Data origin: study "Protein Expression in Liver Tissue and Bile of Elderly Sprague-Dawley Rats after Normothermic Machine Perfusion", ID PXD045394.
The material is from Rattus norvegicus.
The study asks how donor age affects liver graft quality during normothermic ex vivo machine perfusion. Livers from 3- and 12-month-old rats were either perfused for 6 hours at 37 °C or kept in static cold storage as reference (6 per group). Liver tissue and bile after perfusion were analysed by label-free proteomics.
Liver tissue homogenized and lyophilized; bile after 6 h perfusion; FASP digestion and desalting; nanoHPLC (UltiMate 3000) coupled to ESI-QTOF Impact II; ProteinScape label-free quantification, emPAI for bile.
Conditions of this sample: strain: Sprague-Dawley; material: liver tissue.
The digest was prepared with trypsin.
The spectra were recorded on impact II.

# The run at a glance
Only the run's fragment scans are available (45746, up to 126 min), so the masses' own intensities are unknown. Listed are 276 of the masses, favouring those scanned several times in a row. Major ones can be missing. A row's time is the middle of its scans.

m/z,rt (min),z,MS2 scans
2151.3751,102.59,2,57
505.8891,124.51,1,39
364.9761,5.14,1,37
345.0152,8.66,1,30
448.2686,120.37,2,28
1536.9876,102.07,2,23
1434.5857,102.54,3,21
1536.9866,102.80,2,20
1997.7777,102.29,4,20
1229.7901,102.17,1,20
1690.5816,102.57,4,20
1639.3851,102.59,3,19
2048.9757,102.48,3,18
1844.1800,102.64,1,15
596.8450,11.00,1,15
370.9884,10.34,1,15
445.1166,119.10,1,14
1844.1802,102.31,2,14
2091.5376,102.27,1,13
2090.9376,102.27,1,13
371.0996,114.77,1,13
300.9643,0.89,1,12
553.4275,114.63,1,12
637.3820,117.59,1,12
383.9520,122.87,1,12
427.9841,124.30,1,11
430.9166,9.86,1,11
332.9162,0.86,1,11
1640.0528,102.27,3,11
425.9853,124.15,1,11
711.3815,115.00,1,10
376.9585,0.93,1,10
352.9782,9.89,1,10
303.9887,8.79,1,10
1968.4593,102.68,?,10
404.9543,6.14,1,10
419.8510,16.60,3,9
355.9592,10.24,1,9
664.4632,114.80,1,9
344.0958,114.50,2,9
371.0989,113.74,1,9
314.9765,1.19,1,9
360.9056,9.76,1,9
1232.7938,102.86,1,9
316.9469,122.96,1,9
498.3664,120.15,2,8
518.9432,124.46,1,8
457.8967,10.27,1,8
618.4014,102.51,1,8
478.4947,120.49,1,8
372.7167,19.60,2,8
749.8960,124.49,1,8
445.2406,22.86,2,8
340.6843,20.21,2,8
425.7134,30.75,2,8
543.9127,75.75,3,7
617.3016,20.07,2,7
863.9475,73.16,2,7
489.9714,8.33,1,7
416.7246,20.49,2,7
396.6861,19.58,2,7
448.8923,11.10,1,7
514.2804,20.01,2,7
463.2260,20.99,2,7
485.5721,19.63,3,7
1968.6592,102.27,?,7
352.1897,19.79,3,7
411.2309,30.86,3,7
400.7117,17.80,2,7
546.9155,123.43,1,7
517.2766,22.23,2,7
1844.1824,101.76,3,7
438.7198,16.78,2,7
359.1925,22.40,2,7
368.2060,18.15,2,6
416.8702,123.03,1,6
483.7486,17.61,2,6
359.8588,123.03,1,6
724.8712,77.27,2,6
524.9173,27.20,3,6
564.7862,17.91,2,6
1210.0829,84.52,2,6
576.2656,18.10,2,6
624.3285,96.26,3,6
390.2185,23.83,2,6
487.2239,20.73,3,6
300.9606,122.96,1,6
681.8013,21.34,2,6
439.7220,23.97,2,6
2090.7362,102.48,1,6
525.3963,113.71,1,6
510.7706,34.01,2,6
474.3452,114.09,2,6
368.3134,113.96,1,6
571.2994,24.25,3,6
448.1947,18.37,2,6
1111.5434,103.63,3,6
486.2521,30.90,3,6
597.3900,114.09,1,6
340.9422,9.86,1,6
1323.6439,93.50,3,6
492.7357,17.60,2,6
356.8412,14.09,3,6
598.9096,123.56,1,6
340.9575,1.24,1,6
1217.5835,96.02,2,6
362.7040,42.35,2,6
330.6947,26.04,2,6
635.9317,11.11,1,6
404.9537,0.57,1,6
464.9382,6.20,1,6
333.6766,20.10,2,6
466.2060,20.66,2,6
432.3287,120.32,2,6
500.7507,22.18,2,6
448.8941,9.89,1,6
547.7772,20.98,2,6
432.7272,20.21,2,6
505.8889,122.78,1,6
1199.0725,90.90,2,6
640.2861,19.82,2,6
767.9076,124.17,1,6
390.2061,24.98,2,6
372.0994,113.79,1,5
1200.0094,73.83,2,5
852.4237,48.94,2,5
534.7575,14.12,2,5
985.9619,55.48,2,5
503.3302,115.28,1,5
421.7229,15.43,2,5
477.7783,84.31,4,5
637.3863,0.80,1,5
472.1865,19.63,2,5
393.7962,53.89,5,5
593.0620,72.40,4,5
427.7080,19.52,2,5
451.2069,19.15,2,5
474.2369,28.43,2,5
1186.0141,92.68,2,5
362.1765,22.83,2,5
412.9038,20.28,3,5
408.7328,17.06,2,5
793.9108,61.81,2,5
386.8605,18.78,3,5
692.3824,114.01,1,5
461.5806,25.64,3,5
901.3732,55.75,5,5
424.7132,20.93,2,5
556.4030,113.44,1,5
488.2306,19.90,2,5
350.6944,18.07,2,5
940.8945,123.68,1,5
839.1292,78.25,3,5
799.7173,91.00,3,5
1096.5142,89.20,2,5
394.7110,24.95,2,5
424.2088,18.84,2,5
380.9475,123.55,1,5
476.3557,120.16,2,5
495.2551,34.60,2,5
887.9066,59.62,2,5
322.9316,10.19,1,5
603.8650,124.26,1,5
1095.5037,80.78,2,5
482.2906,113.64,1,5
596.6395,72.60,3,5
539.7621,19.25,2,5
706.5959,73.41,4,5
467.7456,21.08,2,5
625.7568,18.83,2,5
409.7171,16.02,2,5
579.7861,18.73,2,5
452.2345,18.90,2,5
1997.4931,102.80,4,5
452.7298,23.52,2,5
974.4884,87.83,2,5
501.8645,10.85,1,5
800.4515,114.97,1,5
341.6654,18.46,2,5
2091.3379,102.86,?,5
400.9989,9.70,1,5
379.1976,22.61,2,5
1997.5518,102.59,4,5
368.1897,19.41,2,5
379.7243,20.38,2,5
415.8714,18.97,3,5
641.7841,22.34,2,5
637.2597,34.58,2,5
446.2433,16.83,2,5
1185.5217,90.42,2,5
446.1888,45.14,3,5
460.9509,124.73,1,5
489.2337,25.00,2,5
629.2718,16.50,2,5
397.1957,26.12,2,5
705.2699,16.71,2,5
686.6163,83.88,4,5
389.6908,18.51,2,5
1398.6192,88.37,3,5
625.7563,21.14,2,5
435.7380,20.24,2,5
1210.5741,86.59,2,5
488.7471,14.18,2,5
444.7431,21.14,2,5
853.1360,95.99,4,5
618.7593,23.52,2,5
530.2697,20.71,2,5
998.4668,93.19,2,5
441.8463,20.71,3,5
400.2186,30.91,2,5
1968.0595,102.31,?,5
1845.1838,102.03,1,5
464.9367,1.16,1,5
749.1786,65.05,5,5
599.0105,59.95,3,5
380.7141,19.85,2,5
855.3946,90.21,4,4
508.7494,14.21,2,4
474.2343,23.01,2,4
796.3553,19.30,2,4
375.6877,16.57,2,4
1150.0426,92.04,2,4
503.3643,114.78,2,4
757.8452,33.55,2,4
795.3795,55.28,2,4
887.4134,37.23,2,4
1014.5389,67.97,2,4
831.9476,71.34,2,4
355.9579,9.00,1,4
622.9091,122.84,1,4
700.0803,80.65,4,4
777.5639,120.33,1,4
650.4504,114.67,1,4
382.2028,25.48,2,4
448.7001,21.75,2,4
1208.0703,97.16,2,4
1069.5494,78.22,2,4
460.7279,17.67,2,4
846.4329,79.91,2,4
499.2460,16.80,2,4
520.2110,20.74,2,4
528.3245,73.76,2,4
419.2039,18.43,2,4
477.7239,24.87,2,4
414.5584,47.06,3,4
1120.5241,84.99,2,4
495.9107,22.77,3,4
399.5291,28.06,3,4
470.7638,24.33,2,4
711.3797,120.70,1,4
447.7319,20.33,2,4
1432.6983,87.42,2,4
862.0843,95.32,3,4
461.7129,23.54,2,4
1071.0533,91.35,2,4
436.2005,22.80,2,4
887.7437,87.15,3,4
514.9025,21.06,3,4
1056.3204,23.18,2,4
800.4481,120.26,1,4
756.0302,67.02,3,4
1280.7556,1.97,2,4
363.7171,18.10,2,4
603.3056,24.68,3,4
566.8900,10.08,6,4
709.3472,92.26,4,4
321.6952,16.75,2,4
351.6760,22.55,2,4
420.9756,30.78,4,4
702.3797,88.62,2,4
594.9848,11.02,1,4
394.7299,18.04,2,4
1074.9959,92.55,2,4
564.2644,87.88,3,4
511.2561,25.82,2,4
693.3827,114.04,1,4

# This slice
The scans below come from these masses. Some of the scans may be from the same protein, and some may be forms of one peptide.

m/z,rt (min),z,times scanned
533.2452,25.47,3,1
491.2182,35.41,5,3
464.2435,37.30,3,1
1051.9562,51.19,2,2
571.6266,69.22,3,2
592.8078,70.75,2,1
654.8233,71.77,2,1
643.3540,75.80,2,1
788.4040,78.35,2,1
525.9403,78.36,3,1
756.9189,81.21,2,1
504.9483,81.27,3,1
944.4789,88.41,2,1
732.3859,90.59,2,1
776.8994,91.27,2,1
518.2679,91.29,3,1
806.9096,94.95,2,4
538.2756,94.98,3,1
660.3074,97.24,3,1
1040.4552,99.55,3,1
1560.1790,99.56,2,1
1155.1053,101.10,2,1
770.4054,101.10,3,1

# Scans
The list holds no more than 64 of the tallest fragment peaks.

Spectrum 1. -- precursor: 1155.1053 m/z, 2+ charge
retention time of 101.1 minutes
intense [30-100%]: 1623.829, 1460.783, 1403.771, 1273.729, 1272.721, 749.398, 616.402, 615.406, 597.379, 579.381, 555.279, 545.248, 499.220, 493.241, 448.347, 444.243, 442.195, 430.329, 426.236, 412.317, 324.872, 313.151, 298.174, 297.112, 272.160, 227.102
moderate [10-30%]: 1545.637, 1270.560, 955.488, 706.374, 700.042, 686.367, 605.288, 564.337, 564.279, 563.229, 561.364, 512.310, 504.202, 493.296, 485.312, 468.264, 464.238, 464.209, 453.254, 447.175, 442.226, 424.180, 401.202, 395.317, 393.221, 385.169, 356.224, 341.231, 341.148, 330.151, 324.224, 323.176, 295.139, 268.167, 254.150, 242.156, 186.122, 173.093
Peak annotations:
393.22 → y3
749.40 → y7
1272.72 → y12
1403.77 → y13
1460.78 → y14
1623.83 → y15
173.09 → b2
444.24 → b5
686.37 → b7
268.17 → b3-H2O
426.24 → b5-H2O
254.15 → int. AIS-H2O
272.16 → int. AIS
298.17 → int. PVT
401.20 → int. SALE
1273.73 → y12 iso1
Peptide: TAISALEYGMPVTLIGEAVFAR - 90%
Source protein: 6-phosphogluconate dehydrogenase, decarboxylating (Pgd, P85968)

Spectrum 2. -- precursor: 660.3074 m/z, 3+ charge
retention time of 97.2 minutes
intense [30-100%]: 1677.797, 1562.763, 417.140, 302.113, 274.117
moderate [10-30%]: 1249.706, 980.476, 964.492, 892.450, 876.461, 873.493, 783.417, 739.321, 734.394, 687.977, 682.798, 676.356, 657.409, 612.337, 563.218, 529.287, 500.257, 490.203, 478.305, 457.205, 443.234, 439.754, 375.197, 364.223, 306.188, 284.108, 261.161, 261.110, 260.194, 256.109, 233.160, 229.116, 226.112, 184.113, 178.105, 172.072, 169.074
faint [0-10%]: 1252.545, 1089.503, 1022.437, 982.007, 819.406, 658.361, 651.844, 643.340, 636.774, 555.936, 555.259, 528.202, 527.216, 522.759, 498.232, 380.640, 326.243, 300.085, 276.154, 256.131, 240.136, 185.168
Peak annotations:
260.19 → y2
478.31 → y4
1562.76 → y13
1677.80 → y14
302.11 → b2
417.14 → b3
284.11 → b2-H2O
274.12 → a2
Peptide: DWDPDEPRDFIDAFLK - 85%
Source protein: Cytochrome P450 2J3 (Cyp2j3, P51590)

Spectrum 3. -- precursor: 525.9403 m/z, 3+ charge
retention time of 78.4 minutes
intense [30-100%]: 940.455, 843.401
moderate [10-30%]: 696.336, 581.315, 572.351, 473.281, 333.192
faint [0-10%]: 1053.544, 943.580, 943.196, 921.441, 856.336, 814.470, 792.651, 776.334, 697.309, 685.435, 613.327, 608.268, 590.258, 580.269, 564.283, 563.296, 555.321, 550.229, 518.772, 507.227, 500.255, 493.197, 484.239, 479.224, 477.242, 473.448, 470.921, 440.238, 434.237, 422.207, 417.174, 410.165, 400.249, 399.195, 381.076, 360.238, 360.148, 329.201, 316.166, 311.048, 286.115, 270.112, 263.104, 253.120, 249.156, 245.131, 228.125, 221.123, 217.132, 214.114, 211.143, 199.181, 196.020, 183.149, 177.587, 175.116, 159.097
Peak annotations:
175.12 → y1
473.28 → y4
572.35 → y5
685.44 → y6
814.47 → y7
286.12 → b3
399.20 → b4
500.26 → b5
555.32 → y5-NH3
Peptide: NGNITFDEIVNIAR - 90%
Source protein: Large ribosomal subunit protein uL11 (Rpl12, P23358)

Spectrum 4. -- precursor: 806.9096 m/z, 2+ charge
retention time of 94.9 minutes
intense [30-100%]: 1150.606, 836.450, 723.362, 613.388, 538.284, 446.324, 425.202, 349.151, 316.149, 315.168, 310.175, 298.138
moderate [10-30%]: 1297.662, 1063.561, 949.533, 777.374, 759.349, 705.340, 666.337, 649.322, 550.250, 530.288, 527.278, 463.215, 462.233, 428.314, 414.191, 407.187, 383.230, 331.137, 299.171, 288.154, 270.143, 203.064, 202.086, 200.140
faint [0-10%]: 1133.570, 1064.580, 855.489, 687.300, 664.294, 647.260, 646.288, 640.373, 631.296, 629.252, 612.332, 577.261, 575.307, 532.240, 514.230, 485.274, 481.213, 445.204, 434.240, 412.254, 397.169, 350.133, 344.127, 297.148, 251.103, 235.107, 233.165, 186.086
Peak annotations:
310.18 → y2
425.20 → y3
538.28 → y4
666.34 → y5
723.36 → y6
836.45 → y7
949.53 → y8
1063.56 → y9
1150.61 → y10
1297.66 → y11
203.06 → b2
316.15 → b3
463.22 → b4
550.25 → b5
664.29 → b6
777.37 → b7
407.19 → y3-H2O
649.32 → y5-NH3
1133.57 → y10-NH3
298.14 → b3-H2O
445.20 → b4-H2O
532.24 → b5-H2O
646.29 → b6-H2O
647.26 → b6-NH3
288.15 → a3
186.09 → int. GQ
235.11 → int. FS
299.17 → int. IGQ
315.17 → int. SNL
331.14 → int. FSN-H2O
349.15 → int. FSN
412.25 → int. LIGQ
462.23 → int. IFSN
Peptide: DSIFSNLIGQLDYK - 99%
Source protein: Trifunctional enzyme subunit alpha, mitochondrial (Hadha, Q64428)

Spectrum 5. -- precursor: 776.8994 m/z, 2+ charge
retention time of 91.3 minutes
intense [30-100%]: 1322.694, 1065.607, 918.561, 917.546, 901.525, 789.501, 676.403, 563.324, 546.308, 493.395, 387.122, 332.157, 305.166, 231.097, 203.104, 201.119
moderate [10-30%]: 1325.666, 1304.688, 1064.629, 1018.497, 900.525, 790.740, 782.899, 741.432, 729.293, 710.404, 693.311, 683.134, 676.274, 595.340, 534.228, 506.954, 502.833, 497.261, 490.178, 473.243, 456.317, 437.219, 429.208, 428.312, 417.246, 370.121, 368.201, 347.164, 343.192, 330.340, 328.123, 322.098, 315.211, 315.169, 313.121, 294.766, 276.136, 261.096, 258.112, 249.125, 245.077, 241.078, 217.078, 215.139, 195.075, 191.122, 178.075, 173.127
Peak annotations:
563.32 → y4
676.40 → y5
789.50 → y6
917.55 → y7
1064.63 → y8
1322.69 → y10
231.10 → b2
305.17 → y2-NH3
546.31 → y4-NH3
900.53 → y7-NH3
1304.69 → y10-H2O
203.10 → a2
Peptide: TEEEFQLLQIFR - 99%
Source protein: NLR family member X1 (Nlrx1, Q5FVQ8)

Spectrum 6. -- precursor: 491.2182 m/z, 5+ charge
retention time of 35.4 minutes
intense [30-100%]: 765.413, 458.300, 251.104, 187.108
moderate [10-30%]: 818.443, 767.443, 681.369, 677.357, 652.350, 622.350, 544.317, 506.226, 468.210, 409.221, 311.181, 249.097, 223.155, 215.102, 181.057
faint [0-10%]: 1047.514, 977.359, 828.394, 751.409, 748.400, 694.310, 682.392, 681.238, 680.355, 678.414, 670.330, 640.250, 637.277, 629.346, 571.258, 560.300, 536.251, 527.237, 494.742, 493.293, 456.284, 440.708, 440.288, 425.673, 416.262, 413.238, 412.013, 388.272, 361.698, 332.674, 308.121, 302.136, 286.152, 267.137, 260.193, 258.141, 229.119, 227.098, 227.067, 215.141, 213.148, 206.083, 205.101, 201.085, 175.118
Peak annotations:
175.12 → y1
416.26 → y3
544.32 → y4
681.37 → y5
818.44 → y6
1047.51 → y8
828.39 → y13++
286.15 → y2-NH3
332.67 → y5-NH3++
637.28 → y10-NH3++
694.31 → y11-H2O++
251.10 → a2
Peptide: DYQDFQHLDNENDHHQLQR - 90%
Source protein: Asialoglycoprotein receptor 1 (Asgr1, P02706)

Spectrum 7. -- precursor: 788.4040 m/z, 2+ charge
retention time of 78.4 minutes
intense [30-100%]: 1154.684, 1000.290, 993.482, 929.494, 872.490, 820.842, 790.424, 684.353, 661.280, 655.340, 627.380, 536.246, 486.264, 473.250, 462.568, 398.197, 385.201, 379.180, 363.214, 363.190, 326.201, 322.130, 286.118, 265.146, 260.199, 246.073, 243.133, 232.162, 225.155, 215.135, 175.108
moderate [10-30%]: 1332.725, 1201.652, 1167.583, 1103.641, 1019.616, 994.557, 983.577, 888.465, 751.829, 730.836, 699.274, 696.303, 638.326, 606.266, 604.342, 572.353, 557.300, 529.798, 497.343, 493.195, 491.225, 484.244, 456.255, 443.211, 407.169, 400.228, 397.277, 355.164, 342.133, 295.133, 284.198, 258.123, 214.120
Peak annotations:
572.35 → y5
929.49 → y8
286.12 → b3
456.26 → y4-NH3
258.12 → a3
Peptide: NGNITFDEIVNIAR - 35%
Source protein: Large ribosomal subunit protein uL11 (Rpl12, P23358), if the peptide is right

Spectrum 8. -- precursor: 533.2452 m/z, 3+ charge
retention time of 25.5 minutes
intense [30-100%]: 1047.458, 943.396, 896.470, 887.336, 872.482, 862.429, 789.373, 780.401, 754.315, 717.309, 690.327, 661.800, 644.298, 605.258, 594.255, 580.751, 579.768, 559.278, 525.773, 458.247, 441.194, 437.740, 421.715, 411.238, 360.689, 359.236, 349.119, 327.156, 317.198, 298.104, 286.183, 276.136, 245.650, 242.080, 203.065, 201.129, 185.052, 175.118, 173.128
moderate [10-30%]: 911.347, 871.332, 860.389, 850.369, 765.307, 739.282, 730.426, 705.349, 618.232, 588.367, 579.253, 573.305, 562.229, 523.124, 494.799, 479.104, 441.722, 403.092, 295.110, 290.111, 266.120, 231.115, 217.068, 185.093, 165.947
Peak annotations:
175.12 → y1
789.37 → y7
1047.46 → y9
661.80 → y11++
276.14 → b2
579.25 → y10-H2O++
717.31 → y12-NH3++
Peptide: FQFQEEGKEGENR - 35%
Source protein: Actin-related protein 2/3 complex subunit 2 (Arpc2, P85970), if the peptide is right

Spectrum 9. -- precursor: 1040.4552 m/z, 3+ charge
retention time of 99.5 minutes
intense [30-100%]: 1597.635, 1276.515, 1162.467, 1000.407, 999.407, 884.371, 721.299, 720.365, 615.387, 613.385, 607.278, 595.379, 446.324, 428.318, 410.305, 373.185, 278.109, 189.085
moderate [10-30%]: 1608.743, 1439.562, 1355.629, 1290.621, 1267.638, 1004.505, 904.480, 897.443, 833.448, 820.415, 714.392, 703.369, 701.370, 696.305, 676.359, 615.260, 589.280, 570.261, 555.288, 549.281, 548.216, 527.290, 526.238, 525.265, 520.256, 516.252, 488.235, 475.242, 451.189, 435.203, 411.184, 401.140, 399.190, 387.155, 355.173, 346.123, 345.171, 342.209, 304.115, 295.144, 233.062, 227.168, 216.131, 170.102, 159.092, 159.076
Peak annotations:
475.24 → y3
721.30 → y5
884.37 → y6
999.41 → y7
1162.47 → y8
1276.52 → y9
1439.56 → y10
1597.64 → y12
373.19 → b3
520.26 → b4
607.28 → b5
720.37 → b6
833.45 → b7
355.17 → b3-H2O
589.28 → b5-H2O
304.12 → int. SSE
346.12 → int. SEE
159.09 → immonium W
1000.41 → y7 iso1
Peptide: SVWFSLLSSEESGLGTYNYDYDMNWR - 99%
Source protein: Aa1018 (Vtn, Q7TQ11)

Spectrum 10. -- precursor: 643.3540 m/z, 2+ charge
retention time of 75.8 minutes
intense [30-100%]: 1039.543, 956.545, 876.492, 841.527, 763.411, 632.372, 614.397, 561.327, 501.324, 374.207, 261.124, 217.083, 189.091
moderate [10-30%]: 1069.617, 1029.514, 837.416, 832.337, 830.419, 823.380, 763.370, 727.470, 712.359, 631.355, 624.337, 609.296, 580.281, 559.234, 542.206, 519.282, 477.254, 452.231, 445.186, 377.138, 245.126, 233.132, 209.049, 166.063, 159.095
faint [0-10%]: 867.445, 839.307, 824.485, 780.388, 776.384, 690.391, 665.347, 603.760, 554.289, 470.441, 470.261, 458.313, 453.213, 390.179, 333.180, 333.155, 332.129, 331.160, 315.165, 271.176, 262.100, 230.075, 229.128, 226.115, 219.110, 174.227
Peak annotations:
501.32 → y4
614.40 → y5
727.47 → y6
841.53 → y7
956.55 → y8
1069.62 → y9
217.08 → b2
445.19 → b4
559.23 → b5
271.18 → y2-NH3
824.49 → y7-NH3
470.26 → y8-NH3++
542.21 → b5-NH3
867.45 → b8-NH3
189.09 → a2
Peptide: SEIDNILVNLR - 99%
Source protein: Trifunctional enzyme subunit alpha, mitochondrial (Hadha, Q64428)

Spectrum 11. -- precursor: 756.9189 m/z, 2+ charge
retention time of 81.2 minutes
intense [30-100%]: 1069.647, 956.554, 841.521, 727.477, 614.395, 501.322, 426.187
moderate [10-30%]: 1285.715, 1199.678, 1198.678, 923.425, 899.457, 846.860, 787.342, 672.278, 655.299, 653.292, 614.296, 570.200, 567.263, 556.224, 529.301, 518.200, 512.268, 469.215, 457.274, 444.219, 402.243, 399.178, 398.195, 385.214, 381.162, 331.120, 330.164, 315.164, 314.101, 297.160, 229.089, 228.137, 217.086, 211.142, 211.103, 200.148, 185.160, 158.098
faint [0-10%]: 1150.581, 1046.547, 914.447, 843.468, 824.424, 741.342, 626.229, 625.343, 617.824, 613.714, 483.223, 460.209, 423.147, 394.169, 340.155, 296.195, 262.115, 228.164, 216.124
Against scan 10, the neutral mass is about 227.13 Da heavier. The peaks in common include scan 10's y4, y5, y6, y7 and y8.
Peak annotations:
402.24 → y3
501.32 → y4
614.40 → y5
727.48 → y6
841.52 → y7
956.55 → y8
1069.65 → y9
1198.68 → y10
1285.72 → y11
228.14 → b2
315.16 → b3
899.46 → b8
385.21 → y3-NH3
297.16 → b3-H2O
655.30 → b6-NH3
330.16 → int. SEI
1199.68 → y10 iso1
Peptide: LNSEIDNILVNLR - 99%
Source protein: Trifunctional enzyme subunit alpha, mitochondrial (Hadha, Q64428)

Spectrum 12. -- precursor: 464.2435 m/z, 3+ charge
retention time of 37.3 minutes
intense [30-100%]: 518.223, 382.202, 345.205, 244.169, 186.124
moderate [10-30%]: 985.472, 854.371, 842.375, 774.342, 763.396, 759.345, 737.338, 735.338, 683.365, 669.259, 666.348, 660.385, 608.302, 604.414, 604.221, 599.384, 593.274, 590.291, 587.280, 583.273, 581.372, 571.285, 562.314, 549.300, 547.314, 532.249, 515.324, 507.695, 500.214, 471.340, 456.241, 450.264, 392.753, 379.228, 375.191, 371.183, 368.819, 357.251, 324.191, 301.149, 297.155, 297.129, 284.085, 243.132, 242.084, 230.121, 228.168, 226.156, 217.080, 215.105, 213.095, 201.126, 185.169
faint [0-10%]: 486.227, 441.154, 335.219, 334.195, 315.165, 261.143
Peak annotations:
244.17 → y2
357.25 → y3
599.38 → y5
392.75 → y7++
450.26 → y8++
334.20 → y9+++
226.16 → y2-H2O
581.37 → y5-H2O
549.30 → y10-H2O++
774.34 → b7-H2O
Peptide: FQDTDGKELLPK - 90%
Source protein: 6-phosphogluconate dehydrogenase, decarboxylating (Pgd, P85968)

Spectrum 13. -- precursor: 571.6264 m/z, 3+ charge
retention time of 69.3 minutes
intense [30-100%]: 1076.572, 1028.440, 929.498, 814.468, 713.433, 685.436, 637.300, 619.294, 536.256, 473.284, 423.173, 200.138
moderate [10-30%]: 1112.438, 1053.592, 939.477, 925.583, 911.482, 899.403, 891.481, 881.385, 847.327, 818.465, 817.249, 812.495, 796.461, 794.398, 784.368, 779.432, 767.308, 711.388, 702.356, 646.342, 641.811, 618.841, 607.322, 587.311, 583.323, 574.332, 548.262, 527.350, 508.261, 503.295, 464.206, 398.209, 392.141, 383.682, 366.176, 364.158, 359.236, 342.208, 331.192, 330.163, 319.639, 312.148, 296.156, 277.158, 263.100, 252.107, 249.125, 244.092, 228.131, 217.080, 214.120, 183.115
Compared with scan 3, this peptide measures about 137.06 Da heavier. The peaks in common include that scan's y4, y6 and y7. Moved by the same mass: scan 3's b3 to 423.17 (b4 here), b4 to 536.26 (b5 here), b5 to 637.30 (b6 here).
Peak annotations:
359.24 → y3
473.28 → y4
685.44 → y6
814.47 → y7
929.50 → y8
1076.57 → y9
252.11 → b2
423.17 → b4
536.26 → b5
637.30 → b6
784.37 → b7
899.40 → b8
1028.44 → b9
342.21 → y3-NH3
796.46 → y7-H2O
911.48 → y8-H2O
619.29 → b6-H2O
383.68 → b7-H2O++
881.39 → b8-H2O
508.26 → a5
200.14 → int. NI-CO
214.12 → int. VN
228.13 → int. NI
249.13 → int. TF
263.10 → int. FD
392.14 → int. FDE
Peptide: HNGNITFDEIVNIAR - 99%
Source protein: Large ribosomal subunit protein uL11 (Rpl12, P23358)

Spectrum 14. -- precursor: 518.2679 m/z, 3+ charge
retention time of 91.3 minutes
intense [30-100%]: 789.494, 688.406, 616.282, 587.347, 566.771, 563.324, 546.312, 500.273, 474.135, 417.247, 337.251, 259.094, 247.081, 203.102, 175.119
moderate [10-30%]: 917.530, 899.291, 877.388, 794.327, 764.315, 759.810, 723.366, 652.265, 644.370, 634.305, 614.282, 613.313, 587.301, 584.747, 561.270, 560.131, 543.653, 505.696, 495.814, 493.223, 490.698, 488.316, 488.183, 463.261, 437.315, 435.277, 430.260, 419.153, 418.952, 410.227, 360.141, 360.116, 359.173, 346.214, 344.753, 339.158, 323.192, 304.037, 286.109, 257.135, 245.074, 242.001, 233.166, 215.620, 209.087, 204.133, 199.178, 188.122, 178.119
Peak annotations:
175.12 → y1
435.28 → y3
563.32 → y4
789.49 → y6
360.14 → b3
764.32 → b6
877.39 → b7
546.31 → y4-NH3
203.10 → a2
Peptide: TEEEFQLLQIFR - 98%
Source protein: NLR family member X1 (Nlrx1, Q5FVQ8)

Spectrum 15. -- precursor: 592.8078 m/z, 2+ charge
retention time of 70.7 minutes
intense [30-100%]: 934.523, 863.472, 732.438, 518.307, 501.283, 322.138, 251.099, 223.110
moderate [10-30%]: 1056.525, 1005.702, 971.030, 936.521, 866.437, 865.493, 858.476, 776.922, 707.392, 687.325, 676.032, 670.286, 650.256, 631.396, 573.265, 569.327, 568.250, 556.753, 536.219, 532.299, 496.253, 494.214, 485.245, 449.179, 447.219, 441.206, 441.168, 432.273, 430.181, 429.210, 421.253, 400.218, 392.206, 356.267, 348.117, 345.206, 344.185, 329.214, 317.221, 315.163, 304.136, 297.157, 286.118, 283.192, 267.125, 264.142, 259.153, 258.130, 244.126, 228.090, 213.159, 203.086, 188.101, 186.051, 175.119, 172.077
Peak annotations:
175.12 → y1
421.25 → y3
518.31 → y4
631.40 → y5
732.44 → y6
863.47 → y7
934.52 → y8
251.10 → b2
322.14 → b3
501.28 → y4-NH3
536.22 → b5-H2O
223.11 → a2
Peptide: SYAMTIPFVR - 99%
Source protein: Trifunctional enzyme subunit alpha, mitochondrial (Hadha, Q64428)

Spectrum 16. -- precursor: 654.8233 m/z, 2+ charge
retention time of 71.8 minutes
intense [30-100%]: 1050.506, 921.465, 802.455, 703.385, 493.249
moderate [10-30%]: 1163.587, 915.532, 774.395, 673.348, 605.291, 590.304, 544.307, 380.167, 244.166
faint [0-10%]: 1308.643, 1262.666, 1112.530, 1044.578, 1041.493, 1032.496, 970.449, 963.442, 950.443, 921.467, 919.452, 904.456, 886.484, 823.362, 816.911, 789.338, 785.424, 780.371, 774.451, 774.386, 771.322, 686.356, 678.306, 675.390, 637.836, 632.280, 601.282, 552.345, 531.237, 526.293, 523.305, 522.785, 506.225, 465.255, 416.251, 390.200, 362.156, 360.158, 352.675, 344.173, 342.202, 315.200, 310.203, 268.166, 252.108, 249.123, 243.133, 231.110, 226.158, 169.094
Peak annotations:
970.45 → y8
1041.49 → y9
1112.53 → y10
605.29 → y11++
268.17 → b3
1308.64 → p
Peptide: VPAAFDMMLTGR - 40%
Source protein: Trifunctional enzyme subunit alpha, mitochondrial (Hadha, Q64428), if the peptide is right

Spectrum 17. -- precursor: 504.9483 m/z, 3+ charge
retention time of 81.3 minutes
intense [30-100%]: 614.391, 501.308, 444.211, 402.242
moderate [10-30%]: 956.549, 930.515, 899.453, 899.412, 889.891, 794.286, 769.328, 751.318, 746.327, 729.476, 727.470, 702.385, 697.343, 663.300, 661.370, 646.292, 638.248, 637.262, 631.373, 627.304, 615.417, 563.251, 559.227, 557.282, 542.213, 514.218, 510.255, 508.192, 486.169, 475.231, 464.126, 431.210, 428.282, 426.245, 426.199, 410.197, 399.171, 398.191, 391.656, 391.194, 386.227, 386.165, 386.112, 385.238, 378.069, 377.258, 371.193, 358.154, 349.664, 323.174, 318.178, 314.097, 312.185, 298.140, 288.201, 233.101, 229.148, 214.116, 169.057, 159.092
The same neutral mass as scan 11, in a different charge state and at about the same time. The peaks in common include scan 11's b8, y3, y5, y6 and y8.
Peak annotations:
288.20 → y2
402.24 → y3
501.31 → y4
614.39 → y5
727.47 → y6
956.55 → y8
444.21 → b4
557.28 → b5
899.45 → b8
298.14 → b3-NH3
426.20 → b4-H2O
769.33 → b7-NH3
Peptide: LNSEIDNILVNLR - 99%
Source protein: Trifunctional enzyme subunit alpha, mitochondrial (Hadha, Q64428)

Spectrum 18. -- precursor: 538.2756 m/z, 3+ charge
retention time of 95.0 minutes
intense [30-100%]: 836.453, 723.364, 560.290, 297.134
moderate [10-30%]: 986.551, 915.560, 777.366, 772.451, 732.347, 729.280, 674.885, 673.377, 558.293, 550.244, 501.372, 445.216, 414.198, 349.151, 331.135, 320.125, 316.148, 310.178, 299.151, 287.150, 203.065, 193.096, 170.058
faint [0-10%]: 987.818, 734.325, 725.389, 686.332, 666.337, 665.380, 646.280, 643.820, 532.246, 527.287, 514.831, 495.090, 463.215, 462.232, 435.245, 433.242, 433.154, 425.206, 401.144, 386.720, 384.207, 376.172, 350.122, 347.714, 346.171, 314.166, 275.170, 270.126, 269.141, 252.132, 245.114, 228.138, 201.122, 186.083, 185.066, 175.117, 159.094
Same neutral mass as scan 4, at another charge and at about the same time. Recurring here: that scan's b4, b5, b7, y2, y3, y5, y6 and y7.
Peak annotations:
310.18 → y2
425.21 → y3
666.34 → y5
723.36 → y6
836.45 → y7
203.07 → b2
316.15 → b3
463.22 → b4
550.24 → b5
777.37 → b7
445.22 → b4-H2O
532.25 → b5-H2O
646.28 → b6-H2O
349.15 → int. FSN
414.20 → int. GQLD
462.23 → int. IFSN
Peptide: DSIFSNLIGQLDYK - 99%
Source protein: Trifunctional enzyme subunit alpha, mitochondrial (Hadha, Q64428)

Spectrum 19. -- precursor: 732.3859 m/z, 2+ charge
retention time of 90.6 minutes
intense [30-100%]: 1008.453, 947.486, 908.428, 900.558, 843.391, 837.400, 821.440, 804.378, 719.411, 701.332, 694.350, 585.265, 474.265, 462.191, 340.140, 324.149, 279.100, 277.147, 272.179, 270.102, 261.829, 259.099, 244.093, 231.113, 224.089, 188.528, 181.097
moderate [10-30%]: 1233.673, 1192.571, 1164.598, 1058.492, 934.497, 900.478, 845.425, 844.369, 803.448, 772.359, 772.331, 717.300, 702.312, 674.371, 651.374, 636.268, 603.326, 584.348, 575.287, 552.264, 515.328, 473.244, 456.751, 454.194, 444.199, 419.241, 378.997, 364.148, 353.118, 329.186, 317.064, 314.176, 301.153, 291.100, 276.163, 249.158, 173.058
Peak annotations:
674.37 → y6
821.44 → y7
1233.67 → y11
231.11 → b2
473.24 → b4
Peptide: MVIEAVFEDLAVK - 40%
Source protein: Trifunctional enzyme subunit alpha, mitochondrial (Hadha, Q64428), if the peptide is right

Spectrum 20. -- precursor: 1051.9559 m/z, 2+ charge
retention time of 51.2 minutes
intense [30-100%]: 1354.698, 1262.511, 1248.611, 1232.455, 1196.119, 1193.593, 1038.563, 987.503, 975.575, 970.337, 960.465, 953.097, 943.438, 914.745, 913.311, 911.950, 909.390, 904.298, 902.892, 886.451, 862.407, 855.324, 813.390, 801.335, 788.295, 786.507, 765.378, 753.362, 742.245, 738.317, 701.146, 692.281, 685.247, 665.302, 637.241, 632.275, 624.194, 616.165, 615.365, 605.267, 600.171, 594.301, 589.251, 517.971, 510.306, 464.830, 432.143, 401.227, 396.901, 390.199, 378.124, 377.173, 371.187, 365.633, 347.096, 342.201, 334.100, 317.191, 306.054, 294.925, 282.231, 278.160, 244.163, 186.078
Peak annotations:
1248.61 → y13
742.25 → b7
855.32 → b8
Peptide: [Acetyl]-MDGSGDHLGGGGPTSSEQIMK - 60%
Source protein: Apoptosis regulator BAX (rCG_54570, A6JB36), if the peptide is right

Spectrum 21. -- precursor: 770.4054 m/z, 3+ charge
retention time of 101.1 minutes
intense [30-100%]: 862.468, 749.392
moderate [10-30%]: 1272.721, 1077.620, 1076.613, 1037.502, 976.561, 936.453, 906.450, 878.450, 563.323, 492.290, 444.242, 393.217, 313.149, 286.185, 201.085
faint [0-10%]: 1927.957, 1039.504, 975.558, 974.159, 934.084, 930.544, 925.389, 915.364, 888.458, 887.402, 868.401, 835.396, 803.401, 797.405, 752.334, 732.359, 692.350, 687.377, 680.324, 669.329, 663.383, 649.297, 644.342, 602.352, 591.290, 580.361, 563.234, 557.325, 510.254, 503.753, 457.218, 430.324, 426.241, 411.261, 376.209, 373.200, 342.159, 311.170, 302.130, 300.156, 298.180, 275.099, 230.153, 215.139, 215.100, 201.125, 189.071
Same neutral mass as scan 1, in a different charge state and at about the same time. Shared peaks include that scan's b5, y3, y7 and y12.
Peak annotations:
393.22 → y3
492.29 → y4
563.32 → y5
749.39 → y7
862.47 → y8
975.56 → y9
1076.61 → y10
1272.72 → y12
373.20 → b4
444.24 → b5
557.33 → b6
906.45 → b9
1037.50 → b10
732.36 → y7-NH3
426.24 → b5-H2O
888.46 → b9-H2O
878.45 → a9
201.09 → int. EA
215.14 → int. TL
300.16 → int. IGE
1077.62 → y10 iso1
Peptide: TAISALEYGMPVTLIGEAVFAR - 99%
Source protein: 6-phosphogluconate dehydrogenase, decarboxylating (Pgd, P85968)

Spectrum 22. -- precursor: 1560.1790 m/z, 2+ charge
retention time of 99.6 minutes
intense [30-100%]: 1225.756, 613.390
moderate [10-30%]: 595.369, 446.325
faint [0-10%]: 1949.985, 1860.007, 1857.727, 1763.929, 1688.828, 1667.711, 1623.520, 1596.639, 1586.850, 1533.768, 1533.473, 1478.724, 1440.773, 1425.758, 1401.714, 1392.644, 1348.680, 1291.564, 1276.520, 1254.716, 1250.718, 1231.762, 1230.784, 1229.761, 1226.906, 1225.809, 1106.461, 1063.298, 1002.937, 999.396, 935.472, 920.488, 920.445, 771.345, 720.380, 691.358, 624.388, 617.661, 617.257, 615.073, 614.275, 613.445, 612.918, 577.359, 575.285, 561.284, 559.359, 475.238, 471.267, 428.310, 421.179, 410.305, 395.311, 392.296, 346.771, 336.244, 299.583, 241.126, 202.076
The same neutral mass as scan 9, at another charge and at about the same time. Recurring here: scan 9's b6, y3, y7 and y9.
Peak annotations:
475.24 → y3
999.40 → y7
1276.52 → y9
720.38 → b6
920.49 → b8
1291.56 → y22-H2O++
Peptide: SVWFSLLSSEESGLGTYNYDYDMNWR - 60%
Source protein: Aa1018 (Vtn, Q7TQ11), if the peptide is right

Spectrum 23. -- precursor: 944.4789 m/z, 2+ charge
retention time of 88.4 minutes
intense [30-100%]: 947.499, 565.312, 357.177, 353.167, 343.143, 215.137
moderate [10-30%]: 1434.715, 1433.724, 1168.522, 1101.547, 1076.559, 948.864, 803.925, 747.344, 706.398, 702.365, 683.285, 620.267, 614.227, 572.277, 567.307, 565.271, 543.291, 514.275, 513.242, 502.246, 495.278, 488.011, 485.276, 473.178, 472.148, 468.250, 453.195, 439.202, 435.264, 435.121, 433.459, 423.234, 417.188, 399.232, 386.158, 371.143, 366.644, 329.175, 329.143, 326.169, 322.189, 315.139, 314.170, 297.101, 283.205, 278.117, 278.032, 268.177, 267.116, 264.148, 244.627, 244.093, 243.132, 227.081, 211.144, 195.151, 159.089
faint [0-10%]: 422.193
Peak annotations:
423.23 → y3
565.31 → y5
947.50 → y9
1076.56 → y10
357.18 → b3
Peptide: IQDVWGIEGPIDAAFTR - 50%
Source protein: Aa1018 (Vtn, Q7TQ11), if the peptide is right

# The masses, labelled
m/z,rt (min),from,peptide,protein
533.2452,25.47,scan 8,FQFQEEGKEGENR (only a guess),"Arpc2, if the peptide is right"
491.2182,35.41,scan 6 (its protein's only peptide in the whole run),DYQDFQHLDNENDHHQLQR,Asgr1 (rests on one peptide)
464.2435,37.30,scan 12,FQDTDGKELLPK,Pgd
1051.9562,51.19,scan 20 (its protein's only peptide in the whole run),[Acetyl]-MDGSGDHLGGGGPTSSEQIMK (uncertain),"Apoptosis regulator BAX (A6JB36), if the peptide is right (rests on one peptide)"
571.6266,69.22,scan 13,HNGNITFDEIVNIAR,Rpl12
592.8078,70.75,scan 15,SYAMTIPFVR,Hadha
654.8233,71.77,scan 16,VPAAFDMMLTGR (only a guess),"Hadha, if the peptide is right"
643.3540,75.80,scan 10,SEIDNILVNLR,Hadha
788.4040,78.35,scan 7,NGNITFDEIVNIAR (only a guess),"Rpl12, if the peptide is right"
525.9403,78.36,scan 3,NGNITFDEIVNIAR,Rpl12
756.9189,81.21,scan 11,LNSEIDNILVNLR,Hadha
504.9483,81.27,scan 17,LNSEIDNILVNLR,Hadha
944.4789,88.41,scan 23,IQDVWGIEGPIDAAFTR (uncertain),"Vtn, if the peptide is right"
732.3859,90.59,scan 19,MVIEAVFEDLAVK (only a guess),"Hadha, if the peptide is right"
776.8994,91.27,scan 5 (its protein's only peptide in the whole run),TEEEFQLLQIFR,Nlrx1 (rests on one peptide)
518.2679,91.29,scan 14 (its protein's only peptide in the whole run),TEEEFQLLQIFR,Nlrx1 (rests on one peptide)
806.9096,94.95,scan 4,DSIFSNLIGQLDYK,Hadha
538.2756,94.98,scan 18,DSIFSNLIGQLDYK,Hadha
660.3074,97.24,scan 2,DWDPDEPRDFIDAFLK,Cyp2j3
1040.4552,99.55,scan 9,SVWFSLLSSEESGLGTYNYDYDMNWR,Vtn
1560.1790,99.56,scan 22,SVWFSLLSSEESGLGTYNYDYDMNWR (uncertain),"Vtn, if the peptide is right"
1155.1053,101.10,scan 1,TAISALEYGMPVTLIGEAVFAR,Pgd
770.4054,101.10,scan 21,TAISALEYGMPVTLIGEAVFAR,Pgd

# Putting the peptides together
- Scans 1, 12 and 21: 2 peptides of 6-phosphogluconate dehydrogenase, decarboxylating (Pgd, P85968). These scans cover residues 242-253 and 267-288 of its 483 residues.
- Scans 3 and 13: 2 peptides of Large ribosomal subunit protein uL11 (Rpl12, P23358). These scans cover residues 100-114 of its 165 residues. Scan 7 may belong here too.
- Scans 4, 10, 11, 15, 17 and 18: 4 peptides of Trifunctional enzyme subunit alpha, mitochondrial (Hadha, Q64428). These scans cover residues 270-279, 423-436 and 648-660 of its 763 residues. Scans 16 and 19 may belong here too.